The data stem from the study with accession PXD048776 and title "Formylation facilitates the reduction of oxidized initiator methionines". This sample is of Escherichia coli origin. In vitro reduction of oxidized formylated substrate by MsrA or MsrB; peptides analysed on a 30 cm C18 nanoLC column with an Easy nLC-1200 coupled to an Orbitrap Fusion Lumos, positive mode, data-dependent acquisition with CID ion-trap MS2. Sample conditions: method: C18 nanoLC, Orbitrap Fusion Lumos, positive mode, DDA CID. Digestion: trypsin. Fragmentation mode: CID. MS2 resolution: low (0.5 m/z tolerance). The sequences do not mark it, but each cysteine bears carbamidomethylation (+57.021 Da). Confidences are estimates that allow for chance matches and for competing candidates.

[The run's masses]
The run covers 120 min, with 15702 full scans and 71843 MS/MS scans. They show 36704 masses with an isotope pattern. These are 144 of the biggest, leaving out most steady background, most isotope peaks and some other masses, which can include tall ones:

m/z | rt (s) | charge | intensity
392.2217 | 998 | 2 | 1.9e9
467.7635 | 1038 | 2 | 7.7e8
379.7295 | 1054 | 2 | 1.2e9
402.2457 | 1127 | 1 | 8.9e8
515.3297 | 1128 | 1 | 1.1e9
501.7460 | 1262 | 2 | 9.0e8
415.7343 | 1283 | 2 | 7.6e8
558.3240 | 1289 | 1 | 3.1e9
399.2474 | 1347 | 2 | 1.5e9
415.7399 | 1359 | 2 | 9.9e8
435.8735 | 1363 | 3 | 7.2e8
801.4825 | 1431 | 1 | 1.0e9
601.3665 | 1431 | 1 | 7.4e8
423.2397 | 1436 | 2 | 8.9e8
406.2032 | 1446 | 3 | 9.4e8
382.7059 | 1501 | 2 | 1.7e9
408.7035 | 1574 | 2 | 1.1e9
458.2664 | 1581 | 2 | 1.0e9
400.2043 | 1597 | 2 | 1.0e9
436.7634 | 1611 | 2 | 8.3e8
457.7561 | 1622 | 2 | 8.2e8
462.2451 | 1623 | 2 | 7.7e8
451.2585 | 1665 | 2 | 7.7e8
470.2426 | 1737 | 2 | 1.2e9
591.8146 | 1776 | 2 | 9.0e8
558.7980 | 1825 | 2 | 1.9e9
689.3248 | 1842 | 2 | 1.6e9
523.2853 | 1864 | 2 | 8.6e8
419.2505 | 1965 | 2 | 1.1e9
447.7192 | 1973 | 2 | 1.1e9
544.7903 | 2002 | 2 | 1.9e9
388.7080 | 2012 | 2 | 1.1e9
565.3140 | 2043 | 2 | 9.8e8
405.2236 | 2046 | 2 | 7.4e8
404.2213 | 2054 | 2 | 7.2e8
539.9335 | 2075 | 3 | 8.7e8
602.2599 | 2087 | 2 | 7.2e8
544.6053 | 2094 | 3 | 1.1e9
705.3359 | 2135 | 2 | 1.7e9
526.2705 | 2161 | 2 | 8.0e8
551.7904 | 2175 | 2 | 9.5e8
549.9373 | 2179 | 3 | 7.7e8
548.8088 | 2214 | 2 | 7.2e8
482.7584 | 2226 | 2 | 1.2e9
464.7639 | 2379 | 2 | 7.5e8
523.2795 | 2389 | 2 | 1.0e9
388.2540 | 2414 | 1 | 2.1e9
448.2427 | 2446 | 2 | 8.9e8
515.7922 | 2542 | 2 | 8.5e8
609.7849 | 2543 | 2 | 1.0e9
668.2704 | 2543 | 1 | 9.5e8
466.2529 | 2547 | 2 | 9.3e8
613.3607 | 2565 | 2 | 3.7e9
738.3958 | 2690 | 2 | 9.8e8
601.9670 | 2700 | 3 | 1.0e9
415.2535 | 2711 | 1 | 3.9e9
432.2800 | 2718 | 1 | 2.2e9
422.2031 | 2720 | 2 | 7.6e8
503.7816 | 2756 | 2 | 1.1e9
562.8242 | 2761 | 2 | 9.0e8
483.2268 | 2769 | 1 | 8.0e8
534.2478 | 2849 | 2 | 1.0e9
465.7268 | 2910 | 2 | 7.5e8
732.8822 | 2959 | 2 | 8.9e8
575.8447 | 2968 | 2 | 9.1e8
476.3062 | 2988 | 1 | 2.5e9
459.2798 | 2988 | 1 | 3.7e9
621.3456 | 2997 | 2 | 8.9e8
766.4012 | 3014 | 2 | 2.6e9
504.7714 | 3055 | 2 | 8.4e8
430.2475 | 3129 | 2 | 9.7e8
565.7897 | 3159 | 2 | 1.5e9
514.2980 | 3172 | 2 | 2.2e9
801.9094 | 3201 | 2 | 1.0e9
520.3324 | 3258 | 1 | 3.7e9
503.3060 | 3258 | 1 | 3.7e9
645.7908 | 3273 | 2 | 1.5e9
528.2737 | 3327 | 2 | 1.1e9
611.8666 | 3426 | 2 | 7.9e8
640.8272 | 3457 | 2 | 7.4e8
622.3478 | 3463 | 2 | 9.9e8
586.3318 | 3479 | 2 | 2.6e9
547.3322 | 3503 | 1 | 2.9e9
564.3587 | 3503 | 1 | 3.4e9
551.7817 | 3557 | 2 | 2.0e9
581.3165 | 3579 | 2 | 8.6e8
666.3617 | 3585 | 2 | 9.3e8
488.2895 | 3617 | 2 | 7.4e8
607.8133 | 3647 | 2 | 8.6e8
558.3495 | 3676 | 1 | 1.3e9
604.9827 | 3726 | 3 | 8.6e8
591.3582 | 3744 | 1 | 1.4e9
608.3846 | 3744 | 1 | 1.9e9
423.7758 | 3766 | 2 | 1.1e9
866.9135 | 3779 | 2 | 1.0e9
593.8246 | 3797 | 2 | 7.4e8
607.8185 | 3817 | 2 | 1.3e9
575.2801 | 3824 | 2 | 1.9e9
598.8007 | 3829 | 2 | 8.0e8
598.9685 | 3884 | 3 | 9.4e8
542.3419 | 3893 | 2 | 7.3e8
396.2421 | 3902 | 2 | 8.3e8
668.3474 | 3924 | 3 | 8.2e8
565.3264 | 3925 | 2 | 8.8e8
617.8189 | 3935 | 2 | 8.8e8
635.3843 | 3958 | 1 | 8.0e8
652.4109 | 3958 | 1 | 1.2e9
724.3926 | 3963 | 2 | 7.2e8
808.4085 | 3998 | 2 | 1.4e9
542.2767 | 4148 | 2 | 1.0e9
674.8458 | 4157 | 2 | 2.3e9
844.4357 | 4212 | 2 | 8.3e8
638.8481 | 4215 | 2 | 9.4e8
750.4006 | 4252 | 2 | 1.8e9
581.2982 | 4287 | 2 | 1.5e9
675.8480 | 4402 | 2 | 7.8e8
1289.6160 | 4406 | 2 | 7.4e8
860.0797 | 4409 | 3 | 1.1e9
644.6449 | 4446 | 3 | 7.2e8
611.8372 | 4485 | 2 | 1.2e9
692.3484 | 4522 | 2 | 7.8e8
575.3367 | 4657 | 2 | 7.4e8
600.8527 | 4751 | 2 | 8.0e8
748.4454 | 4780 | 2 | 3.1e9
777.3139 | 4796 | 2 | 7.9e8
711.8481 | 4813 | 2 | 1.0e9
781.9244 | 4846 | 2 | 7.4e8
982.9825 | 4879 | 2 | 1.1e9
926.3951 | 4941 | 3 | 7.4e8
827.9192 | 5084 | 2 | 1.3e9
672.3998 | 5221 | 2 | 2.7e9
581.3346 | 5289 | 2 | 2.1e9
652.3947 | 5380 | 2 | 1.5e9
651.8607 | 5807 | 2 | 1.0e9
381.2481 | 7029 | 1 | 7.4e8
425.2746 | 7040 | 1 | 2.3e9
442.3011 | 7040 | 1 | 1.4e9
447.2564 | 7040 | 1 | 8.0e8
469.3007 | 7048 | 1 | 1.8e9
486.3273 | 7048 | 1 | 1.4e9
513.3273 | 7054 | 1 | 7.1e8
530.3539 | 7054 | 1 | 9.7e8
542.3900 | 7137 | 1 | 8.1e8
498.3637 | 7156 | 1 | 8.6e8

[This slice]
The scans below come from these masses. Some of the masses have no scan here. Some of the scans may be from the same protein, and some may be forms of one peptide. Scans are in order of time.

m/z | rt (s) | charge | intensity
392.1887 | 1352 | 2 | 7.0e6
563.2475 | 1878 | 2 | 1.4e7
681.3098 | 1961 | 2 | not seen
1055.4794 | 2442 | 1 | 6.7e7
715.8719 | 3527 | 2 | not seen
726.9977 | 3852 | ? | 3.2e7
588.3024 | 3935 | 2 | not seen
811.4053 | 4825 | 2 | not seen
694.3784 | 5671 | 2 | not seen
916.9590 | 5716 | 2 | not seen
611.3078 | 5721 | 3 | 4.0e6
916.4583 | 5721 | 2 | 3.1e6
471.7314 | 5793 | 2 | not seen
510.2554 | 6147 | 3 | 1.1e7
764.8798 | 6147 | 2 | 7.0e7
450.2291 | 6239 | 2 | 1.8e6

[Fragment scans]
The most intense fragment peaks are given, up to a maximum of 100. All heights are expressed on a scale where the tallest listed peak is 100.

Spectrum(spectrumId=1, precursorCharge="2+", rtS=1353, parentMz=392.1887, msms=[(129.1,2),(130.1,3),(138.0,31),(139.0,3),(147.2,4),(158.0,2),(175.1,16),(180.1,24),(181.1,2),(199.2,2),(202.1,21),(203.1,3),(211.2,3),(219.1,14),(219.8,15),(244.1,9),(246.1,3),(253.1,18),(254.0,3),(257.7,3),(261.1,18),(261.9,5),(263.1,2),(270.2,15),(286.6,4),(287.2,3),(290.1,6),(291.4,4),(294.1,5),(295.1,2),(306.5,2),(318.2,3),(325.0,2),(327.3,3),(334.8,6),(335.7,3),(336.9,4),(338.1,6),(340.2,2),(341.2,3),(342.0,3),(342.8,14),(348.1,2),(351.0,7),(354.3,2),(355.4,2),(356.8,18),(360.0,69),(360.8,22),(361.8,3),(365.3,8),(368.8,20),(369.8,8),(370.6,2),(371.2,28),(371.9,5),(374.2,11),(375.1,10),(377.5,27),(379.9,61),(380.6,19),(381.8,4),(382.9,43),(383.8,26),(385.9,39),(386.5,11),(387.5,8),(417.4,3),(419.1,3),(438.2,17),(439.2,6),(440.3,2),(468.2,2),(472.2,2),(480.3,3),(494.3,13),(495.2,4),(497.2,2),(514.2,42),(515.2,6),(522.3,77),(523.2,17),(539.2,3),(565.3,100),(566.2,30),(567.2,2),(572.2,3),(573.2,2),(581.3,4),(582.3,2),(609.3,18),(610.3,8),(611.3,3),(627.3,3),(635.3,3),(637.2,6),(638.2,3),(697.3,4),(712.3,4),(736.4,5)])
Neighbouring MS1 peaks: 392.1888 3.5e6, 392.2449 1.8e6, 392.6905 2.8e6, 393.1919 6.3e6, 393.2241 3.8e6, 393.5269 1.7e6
Ions assigned:
ion	m/z
y1	147.2
b2	219.1
b3	290.1
y2	294.1
y6(2+)	356.8
y3	365.3
precursor-H2O(2+)	382.9
b4	419.1
b5-H2O	472.2
y4	494.3
y4+i	495.2
y5	565.3
y5+i	566.2
b6	637.2
b6+i	638.2
y6	712.3
Interpretation: AM(+15.99)AEAFK (confident)

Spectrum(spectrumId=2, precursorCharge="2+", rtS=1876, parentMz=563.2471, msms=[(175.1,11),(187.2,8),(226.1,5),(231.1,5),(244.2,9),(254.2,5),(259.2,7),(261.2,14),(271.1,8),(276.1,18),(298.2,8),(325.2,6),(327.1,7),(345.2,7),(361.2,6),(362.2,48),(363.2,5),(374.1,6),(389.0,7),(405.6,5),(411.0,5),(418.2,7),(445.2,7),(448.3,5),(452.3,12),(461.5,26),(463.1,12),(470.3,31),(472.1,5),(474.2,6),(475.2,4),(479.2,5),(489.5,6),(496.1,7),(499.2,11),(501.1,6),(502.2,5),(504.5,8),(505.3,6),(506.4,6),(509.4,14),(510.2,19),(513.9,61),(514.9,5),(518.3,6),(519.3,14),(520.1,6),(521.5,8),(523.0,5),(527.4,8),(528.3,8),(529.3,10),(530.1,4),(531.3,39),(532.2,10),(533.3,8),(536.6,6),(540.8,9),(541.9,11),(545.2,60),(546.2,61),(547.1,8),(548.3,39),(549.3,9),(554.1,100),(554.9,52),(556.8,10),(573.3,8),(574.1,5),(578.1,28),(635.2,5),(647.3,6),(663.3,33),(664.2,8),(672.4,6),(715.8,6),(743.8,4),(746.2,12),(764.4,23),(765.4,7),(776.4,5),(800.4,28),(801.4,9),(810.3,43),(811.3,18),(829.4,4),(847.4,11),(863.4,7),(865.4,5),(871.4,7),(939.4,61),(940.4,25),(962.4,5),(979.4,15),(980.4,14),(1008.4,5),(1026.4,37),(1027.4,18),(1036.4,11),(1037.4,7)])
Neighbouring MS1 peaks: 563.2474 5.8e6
Ions assigned:
ion	m/z
b2	187.2
y2-NH3	244.2
y2	261.2
b3-H2O	298.2
y3-NH3	345.2
y3	362.2
y3+i	363.2
b4-H2O	445.2
b4	463.1
y7(2+)	470.3
y8(2+)	513.9
y4	548.3
y4+i	549.3
precursor-H2O(2+)	554.1
b5	578.1
y5	663.3
y5+i	664.2
b6-H2O	746.2
b6	764.4
b6+i	765.4
y6	810.3
y6+i	811.3
b7-H2O	847.4
b7	865.4
y7	939.4
y7+i	940.4
b8-NH3	962.4
b8	979.4
y8-H2O	1008.4
y8	1026.4
y8+i	1027.4
Interpretation: VSEM(+15.99)DWTNK (confident)

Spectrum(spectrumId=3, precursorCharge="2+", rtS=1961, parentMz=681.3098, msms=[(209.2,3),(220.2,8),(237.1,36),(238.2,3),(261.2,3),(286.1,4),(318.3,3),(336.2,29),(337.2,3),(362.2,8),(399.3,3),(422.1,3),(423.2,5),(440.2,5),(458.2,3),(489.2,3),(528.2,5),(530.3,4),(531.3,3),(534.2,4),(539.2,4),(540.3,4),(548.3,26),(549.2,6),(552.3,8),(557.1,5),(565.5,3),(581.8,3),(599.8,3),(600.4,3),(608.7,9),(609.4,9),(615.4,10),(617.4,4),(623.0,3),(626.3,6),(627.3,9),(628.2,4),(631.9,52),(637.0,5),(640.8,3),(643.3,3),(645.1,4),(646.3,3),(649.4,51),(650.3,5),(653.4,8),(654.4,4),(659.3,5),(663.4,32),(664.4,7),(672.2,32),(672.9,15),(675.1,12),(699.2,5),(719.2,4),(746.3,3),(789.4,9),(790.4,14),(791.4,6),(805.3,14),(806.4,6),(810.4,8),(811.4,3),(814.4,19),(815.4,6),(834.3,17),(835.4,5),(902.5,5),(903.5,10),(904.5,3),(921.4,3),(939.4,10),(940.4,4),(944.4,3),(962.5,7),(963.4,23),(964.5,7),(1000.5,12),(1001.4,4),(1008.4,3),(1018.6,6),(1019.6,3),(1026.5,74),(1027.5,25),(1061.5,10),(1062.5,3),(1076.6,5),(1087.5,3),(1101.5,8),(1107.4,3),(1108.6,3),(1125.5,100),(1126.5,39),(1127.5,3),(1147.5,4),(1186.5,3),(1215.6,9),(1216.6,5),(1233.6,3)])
Against scan 2, this peptide measures about 236.13 Da heavier. Recurring here: scan 2's y2, y3, y4, y5, y6, y7 and y8. Shifted by that mass: that scan's b2 to 423.2 (b4 here), b4 to 699.2 (b6 here), b5 to 814.4 (b7 here), b6 to 1000.5 (b8 here), b7 to 1101.5 (b9 here).
Ions assigned:
ion	m/z
a2	209.2
b2	237.1
y2	261.2
b3-H2O	318.3
b3	336.2
y3	362.2
b4	423.2
y4-H2O	530.3
b5-H2O	534.2
y4	548.3
y4+i	549.2
b5	552.3
y10(2+)	631.9
y5	663.4
y5+i	664.4
precursor-H2O(2+)	672.2
b6	699.2
y6	810.4
y6+i	811.4
b7	814.4
b7+i	815.4
y7-H2O	921.4
y7	939.4
y7+i	940.4
b8	1000.5
b8+i	1001.4
y8-H2O	1008.4
y8	1026.5
y8+i	1027.5
b9	1101.5
y9-H2O	1107.4
y9	1125.5
y9+i	1126.5
b10	1215.6
b10+i	1216.6
Interpretation: VHVSEM(+15.99)DWTNK (confident)

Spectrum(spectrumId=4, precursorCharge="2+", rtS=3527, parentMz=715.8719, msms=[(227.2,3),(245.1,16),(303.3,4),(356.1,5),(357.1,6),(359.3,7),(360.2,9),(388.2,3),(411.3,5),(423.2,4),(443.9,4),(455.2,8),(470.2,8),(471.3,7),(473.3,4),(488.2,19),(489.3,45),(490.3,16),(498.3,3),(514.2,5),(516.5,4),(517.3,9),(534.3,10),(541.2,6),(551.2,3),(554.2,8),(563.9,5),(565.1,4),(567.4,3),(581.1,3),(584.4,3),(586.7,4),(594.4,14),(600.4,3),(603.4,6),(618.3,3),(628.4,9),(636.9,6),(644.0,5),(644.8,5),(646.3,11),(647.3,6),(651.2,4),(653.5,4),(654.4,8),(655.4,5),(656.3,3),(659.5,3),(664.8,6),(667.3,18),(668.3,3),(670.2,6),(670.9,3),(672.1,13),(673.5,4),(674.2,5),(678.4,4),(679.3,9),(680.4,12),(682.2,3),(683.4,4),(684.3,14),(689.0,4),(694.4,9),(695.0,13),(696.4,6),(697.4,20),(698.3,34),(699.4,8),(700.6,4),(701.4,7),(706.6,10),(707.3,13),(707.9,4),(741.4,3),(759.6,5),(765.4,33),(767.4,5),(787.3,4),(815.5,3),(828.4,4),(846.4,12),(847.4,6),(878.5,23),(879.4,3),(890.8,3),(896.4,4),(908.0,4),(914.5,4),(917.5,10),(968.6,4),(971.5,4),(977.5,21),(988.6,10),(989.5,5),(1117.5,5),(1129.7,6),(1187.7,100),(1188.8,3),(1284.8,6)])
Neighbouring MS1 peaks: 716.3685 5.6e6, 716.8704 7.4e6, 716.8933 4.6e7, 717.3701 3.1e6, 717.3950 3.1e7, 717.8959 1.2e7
Ions assigned:
ion	m/z
y3	388.2
b5	514.2
y4	517.3
b6-H2O	567.4
y5-H2O	628.4
y5	646.3
y5+i	647.3
b7-H2O	654.4
b7	672.1
y6-H2O	741.4
b8-H2O	767.4
y7-H2O	828.4
y7	846.4
y7+i	847.4
b9-H2O	896.4
b9	914.5
y8	917.5
y9-NH3	971.5
y9	988.6
y9+i	989.5
y10	1117.5
Interpretation: EALEAASIEELQK (probable)

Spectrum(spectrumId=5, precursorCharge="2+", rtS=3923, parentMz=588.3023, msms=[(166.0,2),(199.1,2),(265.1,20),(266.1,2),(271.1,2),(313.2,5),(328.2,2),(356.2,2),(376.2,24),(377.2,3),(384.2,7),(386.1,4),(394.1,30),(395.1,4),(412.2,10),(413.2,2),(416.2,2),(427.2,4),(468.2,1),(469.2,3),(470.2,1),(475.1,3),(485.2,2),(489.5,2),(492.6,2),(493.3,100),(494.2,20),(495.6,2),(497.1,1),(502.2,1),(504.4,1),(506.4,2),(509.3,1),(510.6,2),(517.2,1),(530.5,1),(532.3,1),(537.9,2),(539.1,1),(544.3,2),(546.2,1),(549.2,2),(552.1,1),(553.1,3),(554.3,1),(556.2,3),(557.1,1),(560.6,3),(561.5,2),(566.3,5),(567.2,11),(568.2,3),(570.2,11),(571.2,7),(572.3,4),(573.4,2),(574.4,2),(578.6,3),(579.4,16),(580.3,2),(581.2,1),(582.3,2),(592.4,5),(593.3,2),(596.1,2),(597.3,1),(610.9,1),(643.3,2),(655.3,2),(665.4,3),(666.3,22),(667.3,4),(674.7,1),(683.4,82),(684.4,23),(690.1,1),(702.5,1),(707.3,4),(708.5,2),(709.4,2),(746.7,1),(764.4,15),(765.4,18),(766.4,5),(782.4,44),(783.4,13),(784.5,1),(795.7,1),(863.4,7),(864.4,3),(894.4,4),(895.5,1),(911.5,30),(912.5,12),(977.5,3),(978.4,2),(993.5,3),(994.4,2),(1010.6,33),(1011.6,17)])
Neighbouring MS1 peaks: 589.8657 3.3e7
Ions assigned:
ion	m/z
y2	265.1
b3	313.2
y3-H2O	376.2
a4	384.2
y3	394.1
b4	412.2
b4+i	413.2
b5	469.2
b5+i	470.2
y4-H2O	475.1
y4	493.3
y4+i	494.2
b6-H2O	566.3
b6-NH3	567.2
b6-NH3+i	568.2
precursor-H2O(2+)	579.4
y5	592.4
y5+i	593.3
b7-H2O	665.4
b7-NH3	666.3
b7-NH3+i	667.3
b7	683.4
b7+i	684.4
y6	707.3
y6+i	708.5
y7	764.4
b8-NH3	765.4
b8-NH3+i	766.4
b8	782.4
b8+i	783.4
y8	863.4
y8+i	864.4
b9-NH3	894.4
b9-NH3+i	895.5
b9	911.5
b9+i	912.5
y9	977.5
y9+i	978.4
b10-NH3	993.5
b10	1010.6
b10+i	1011.6
Interpretation: VVNVGDVVEVM(+15.99) (confident)

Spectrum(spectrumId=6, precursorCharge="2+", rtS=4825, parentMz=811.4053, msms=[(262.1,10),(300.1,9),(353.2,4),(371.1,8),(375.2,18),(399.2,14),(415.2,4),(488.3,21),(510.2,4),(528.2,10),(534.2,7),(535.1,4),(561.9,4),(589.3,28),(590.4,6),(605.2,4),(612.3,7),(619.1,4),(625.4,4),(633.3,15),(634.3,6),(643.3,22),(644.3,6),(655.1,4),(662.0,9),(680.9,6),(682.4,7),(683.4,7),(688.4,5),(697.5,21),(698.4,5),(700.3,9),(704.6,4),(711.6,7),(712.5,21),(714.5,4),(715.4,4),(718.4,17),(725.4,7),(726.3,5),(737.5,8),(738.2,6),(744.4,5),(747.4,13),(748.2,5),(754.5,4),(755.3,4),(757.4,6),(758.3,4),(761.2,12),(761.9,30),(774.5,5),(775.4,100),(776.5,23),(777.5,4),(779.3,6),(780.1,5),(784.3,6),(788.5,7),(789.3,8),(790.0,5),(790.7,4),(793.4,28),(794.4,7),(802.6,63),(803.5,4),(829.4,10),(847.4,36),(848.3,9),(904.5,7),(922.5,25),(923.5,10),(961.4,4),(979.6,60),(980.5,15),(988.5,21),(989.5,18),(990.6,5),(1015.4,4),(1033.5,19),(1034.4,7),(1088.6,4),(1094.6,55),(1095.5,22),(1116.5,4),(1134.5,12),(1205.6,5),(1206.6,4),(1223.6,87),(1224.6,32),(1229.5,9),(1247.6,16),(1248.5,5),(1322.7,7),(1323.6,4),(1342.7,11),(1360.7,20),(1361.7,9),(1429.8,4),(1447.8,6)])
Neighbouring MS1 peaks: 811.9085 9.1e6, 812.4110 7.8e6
Ions assigned:
ion	m/z
y2	262.1
b3	300.1
a4	371.1
y3	375.2
b4	399.2
y4	488.3
b5-H2O	510.2
b5	528.2
y5	589.3
y5+i	590.4
y11(2+)	612.3
b6-H2O	625.4
b6	643.3
b6+i	644.3
y12(2+)	662.0
b7-H2O	682.4
y13(2+)	697.5
b7	700.3
y6	718.4
y7-H2O	757.4
y7-H2O+i	758.3
y7	775.4
y7+i	776.5
precursor-H2O(2+)	802.6
b8-H2O	829.4
b8	847.4
b8+i	848.3
y8	922.5
y8+i	923.5
y9	979.6
y9+i	980.5
b10-H2O	1015.4
b10	1033.5
b10+i	1034.4
y10	1094.6
y10+i	1095.5
b11-H2O	1116.5
b11	1134.5
y11-H2O	1205.6
y11	1223.6
y11+i	1224.6
b12-H2O	1229.5
b12	1247.6
b12+i	1248.5
y12	1322.7
y12+i	1323.6
b13-H2O	1342.7
b13	1360.7
b13+i	1361.7
b14-H2O	1429.8
b14	1447.8
Interpretation: LDAVEDGFGETLLSR (confident)

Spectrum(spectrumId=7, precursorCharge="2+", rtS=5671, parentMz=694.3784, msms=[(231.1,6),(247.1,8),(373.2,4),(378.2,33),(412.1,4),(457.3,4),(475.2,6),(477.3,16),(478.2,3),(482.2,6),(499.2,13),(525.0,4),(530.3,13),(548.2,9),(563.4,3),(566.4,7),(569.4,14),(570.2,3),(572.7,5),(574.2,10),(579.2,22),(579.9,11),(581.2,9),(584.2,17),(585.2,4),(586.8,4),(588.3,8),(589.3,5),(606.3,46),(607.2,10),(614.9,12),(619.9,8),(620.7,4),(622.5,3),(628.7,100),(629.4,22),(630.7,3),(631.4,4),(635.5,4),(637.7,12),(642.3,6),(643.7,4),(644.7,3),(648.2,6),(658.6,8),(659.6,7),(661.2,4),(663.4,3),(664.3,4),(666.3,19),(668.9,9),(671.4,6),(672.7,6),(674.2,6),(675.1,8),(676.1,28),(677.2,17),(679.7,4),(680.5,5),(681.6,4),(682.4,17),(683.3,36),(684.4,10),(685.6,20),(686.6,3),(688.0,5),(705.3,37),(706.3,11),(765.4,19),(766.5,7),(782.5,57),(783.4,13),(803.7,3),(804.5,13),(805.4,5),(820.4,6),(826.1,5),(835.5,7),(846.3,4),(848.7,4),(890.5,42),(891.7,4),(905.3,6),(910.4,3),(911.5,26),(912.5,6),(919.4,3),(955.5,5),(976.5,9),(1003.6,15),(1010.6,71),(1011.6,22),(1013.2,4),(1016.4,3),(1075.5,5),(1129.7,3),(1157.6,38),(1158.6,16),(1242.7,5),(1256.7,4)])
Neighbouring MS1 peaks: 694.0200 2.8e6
Compared with scan 5, this peptide measures about 212.15 Da heavier. The peaks in common include scan 5's b7, b8, b9 and b10. Shifted by that mass: that scan's y2 to 477.3 (y4 here), y3 to 606.3 (y5 here), y4 to 705.3 (y6 here), y5 to 804.5 (y7 here), y6 to 919.4 (y8 here).
Ions assigned:
ion	m/z
y2	231.1
y3	378.2
y4	477.3
y4+i	478.2
b6-H2O	566.4
b6	584.2
b6+i	585.2
y5-H2O	588.3
y5	606.3
y5+i	607.2
b7-NH3	666.3
b7	683.3
b7+i	684.4
precursor-H2O(2+)	685.6
y6	705.3
y6+i	706.3
b8-NH3	765.4
b8-NH3+i	766.5
b8	782.5
b8+i	783.4
y7	804.5
y7+i	805.4
b9	911.5
b9+i	912.5
y8	919.4
y9	976.5
b10	1010.6
b10+i	1011.6
y10	1075.5
b11	1157.6
b11+i	1158.6
b12	1256.7
Interpretation: VVNVGDVVEVM(+15.99)VL (confident)

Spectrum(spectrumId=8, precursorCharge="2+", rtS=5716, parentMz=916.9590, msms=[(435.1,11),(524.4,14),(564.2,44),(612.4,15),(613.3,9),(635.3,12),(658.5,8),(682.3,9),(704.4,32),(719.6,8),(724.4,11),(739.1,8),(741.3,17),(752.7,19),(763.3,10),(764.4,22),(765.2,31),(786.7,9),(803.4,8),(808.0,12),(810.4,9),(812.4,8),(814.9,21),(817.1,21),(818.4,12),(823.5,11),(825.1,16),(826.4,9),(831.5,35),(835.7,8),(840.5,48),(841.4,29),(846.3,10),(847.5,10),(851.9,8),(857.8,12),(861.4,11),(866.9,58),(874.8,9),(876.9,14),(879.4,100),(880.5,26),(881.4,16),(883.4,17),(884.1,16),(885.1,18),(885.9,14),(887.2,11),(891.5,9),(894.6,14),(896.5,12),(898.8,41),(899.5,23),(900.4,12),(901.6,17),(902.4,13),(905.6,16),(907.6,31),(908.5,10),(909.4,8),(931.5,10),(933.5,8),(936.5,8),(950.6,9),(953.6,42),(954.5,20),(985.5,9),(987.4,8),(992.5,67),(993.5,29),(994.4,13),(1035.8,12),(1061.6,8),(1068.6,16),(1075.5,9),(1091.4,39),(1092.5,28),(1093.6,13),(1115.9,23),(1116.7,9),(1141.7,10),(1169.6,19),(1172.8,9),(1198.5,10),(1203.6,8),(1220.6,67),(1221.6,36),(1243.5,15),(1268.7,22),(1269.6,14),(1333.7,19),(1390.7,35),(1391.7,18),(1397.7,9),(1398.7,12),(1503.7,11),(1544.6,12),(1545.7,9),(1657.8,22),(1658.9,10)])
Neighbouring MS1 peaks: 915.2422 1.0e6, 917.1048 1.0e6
Ions assigned:
ion	m/z
y3	435.1
y4	564.2
b6	612.4
y5	635.3
b7-NH3	724.4
b7	741.3
y6	764.4
a8	812.4
y14(2+)	817.1
b8	840.5
b8+i	841.4
y7-H2O	861.4
y7	879.4
y7+i	880.5
precursor-H2O(2+)	907.6
b9-NH3	936.5
b9	953.6
b9+i	954.5
y8	992.5
y8+i	993.5
b10	1068.6
y9	1091.4
y9+i	1092.5
y10-NH3	1203.6
y10	1220.6
y10+i	1221.6
b12	1268.7
b12+i	1269.6
y11	1333.7
y12	1390.7
y12+i	1391.7
b13	1397.7
y13	1503.7
b14	1544.6
b14+i	1545.7
b15	1657.8
b15+i	1658.9
Interpretation: AQELGIEVIDEAEM(+15.99)LR with an M+1 precursor (confident)

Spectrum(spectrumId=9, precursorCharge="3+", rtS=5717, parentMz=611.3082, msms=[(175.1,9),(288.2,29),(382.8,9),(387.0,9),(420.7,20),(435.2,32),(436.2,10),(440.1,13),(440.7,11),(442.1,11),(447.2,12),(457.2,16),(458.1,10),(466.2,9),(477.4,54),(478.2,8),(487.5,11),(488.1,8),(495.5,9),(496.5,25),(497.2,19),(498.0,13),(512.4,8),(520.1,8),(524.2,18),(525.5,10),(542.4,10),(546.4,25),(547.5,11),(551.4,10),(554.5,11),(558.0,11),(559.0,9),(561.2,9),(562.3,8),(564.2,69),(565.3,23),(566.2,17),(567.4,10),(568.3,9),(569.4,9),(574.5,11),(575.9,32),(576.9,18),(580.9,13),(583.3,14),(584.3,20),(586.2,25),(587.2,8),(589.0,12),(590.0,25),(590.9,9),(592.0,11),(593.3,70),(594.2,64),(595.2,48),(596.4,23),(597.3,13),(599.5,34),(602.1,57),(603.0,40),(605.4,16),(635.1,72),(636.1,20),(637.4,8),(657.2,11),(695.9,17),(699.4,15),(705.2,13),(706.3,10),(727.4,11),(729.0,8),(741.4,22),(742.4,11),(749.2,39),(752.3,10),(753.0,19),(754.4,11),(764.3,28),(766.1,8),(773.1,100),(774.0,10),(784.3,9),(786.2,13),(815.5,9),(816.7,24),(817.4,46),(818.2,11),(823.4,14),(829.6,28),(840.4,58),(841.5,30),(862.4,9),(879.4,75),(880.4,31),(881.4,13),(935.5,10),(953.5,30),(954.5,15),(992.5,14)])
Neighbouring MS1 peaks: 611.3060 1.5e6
Ions assigned:
ion	m/z
y1	175.1
y2	288.2
b8(2+)	420.7
y3	435.2
y3+i	436.2
b4	442.1
b9(2+)	477.4
y9(2+)	546.4
y4	564.2
y4+i	565.3
b11(2+)	599.5
b12(2+) or y5	635.1
y12(2+)	695.9
b13(2+)	699.4
b7	741.4
b7+i	742.4
y6	764.3
b14(2+)	773.1
b15(2+)	829.6
b8	840.4
b8+i	841.5
y7-NH3	862.4
y7	879.4
y7+i	880.4
b9	953.5
b9+i	954.5
y8	992.5
Interpretation: AQELGIEVIDEAEM(+15.99)LR (confident)

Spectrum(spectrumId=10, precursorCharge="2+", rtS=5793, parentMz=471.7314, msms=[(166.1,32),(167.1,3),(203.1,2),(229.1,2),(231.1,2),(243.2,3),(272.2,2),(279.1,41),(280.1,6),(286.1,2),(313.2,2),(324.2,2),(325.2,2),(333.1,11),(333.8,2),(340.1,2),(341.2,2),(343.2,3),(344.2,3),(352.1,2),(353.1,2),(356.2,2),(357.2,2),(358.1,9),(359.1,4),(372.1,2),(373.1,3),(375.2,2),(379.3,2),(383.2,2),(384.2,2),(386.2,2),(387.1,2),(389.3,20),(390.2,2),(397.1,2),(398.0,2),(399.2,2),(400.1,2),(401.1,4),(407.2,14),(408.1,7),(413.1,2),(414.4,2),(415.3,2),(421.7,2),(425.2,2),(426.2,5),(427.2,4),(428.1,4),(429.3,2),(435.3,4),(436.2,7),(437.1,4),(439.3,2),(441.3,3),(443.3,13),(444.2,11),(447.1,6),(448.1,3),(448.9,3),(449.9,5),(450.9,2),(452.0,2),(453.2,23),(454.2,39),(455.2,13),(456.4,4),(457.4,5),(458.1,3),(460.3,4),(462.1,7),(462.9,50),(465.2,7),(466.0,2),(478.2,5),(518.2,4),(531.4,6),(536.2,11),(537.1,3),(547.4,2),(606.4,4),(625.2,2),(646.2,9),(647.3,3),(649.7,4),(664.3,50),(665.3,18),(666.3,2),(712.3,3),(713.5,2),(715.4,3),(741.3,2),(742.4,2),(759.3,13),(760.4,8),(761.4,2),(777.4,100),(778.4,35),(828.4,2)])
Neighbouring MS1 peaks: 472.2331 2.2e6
Ions assigned:
ion	m/z
y1	166.1
y2	279.1
y3-H2O	389.3
y3	407.2
b4-H2O	447.1
precursor-H2O(2+)	462.9
b4	465.2
y4	478.2
b5-H2O	518.2
b5	536.2
b5+i	537.1
y5	625.2
b6-H2O	646.2
b6	664.3
b6+i	665.3
y6	712.3
y6+i	713.5
b7-H2O	759.3
b7	777.4
b7+i	778.4
Interpretation: TESFAQLF (confident)

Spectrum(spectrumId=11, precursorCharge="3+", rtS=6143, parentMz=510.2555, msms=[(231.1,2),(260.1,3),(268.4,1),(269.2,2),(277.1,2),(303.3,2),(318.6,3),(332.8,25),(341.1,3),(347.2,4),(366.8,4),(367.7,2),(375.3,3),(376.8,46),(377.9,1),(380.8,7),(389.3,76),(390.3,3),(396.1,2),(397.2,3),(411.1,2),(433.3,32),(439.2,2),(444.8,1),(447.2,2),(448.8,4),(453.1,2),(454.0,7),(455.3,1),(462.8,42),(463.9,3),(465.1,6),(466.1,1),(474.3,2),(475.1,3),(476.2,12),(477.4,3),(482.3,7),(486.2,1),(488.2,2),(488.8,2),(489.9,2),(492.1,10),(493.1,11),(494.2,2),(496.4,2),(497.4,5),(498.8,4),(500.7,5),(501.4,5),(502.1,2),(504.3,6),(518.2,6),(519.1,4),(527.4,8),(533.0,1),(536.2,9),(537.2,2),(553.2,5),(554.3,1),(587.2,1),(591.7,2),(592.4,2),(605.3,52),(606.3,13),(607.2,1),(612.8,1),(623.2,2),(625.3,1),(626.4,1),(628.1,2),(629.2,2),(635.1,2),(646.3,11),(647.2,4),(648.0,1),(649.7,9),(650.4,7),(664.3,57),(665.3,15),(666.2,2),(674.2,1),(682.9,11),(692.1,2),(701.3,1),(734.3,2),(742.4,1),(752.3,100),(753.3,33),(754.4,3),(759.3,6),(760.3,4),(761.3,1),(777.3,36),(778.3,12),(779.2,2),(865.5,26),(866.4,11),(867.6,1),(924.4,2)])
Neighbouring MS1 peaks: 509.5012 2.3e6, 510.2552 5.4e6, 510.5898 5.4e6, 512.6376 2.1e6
Against scan 10, this peptide measures about 586.30 Da heavier. Shared peaks include scan 10's b4, b5, b6 and b7. Shifted by that mass: that scan's y1 to 752.3 (y6 here), y2 to 865.5 (y7 here).
Ions assigned:
ion	m/z
b2	231.1
y2	260.1
b6(2+)	332.8
y3	347.2
y6(2+)	376.8
b7(2+)	389.3
y7(2+)	433.3
b8(2+)	462.8
b4	465.1
b4+i	466.1
y4	476.2
y4+i	477.4
y8(2+)	497.4
b5	536.2
b5+i	537.2
y5	605.3
b6-H2O	646.3
y11(2+)	649.7
b6	664.3
b6+i	665.3
b12-H2O(2+)	682.9
y6	752.3
y6+i	753.3
b7-H2O	759.3
b7	777.3
b7+i	778.3
y7	865.5
y7+i	866.4
b8	924.4
Interpretation: TESFAQLFEESLK (confident)

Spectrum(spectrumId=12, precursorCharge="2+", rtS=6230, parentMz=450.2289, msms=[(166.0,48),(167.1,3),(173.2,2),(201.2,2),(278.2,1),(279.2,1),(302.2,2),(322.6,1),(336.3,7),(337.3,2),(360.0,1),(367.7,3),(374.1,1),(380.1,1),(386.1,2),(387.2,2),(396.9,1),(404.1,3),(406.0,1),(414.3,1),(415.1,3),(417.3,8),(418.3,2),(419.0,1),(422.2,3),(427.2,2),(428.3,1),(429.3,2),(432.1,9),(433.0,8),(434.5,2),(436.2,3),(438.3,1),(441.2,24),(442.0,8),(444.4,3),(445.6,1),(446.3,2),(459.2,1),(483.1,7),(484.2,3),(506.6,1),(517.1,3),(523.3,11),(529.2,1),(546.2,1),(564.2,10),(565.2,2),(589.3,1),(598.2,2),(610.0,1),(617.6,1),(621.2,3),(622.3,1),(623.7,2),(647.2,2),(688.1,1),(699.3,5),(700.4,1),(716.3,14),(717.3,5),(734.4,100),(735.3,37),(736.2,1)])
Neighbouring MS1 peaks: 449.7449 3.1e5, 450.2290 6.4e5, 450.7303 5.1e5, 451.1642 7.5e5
Ions assigned:
ion	m/z
y1	166.0
b2	201.2
y3	336.3
b4	417.3
b4+i	418.3
precursor-H2O(2+)	441.2
y4	483.1
y4+i	484.2
b5	564.2
b5+i	565.2
b6	621.2
b6+i	622.3
y6	699.3
y6+i	700.4
b7-H2O	716.3
b7-H2O+i	717.3
b7	734.4
b7+i	735.3
Interpretation: SITDFGIF (confident)

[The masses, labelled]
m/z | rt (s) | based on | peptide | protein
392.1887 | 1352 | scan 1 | AM(+15.99)AEAFK | rpsA
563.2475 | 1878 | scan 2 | VSEM(+15.99)DWTNK | rpsA
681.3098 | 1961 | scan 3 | VHVSEM(+15.99)DWTNK | rpsA
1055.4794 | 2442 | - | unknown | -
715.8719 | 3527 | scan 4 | EALEAASIEELQK | ligA
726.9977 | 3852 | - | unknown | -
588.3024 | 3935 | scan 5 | VVNVGDVVEVM(+15.99) | rpsA
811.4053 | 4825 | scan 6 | LDAVEDGFGETLLSR | rpsA
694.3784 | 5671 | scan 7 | VVNVGDVVEVM(+15.99)VL | rpsA
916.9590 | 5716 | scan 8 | AQELGIEVIDEAEM(+15.99)LR with an M+1 precursor | ligA
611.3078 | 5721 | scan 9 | AQELGIEVIDEAEM(+15.99)LR | ligA
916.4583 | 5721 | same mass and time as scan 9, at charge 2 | AQELGIEVIDEAEM(+15.99)LR | ligA
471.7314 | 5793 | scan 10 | TESFAQLF | rpsA
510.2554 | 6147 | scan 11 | TESFAQLFEESLK | rpsA
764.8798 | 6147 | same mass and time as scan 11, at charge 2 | TESFAQLFEESLK | rpsA
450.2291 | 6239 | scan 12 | SITDFGIF | rpsA

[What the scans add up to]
- Scans 1, 2, 3, 5, 6, 7, 10, 11 and 12: 9 peptides of Small ribosomal subunit protein bS1 (rpsA, P0AG69). These scans cover residues 2-14, 72-86, 304-314, 321-333, 373-380 and 546-552 of its 557 residues.
- Scans 4, 8 and 9: 2 peptides of DNA ligase (ligA, Q8XBL5). These scans cover residues 536-548 and 652-667 of its 671 residues.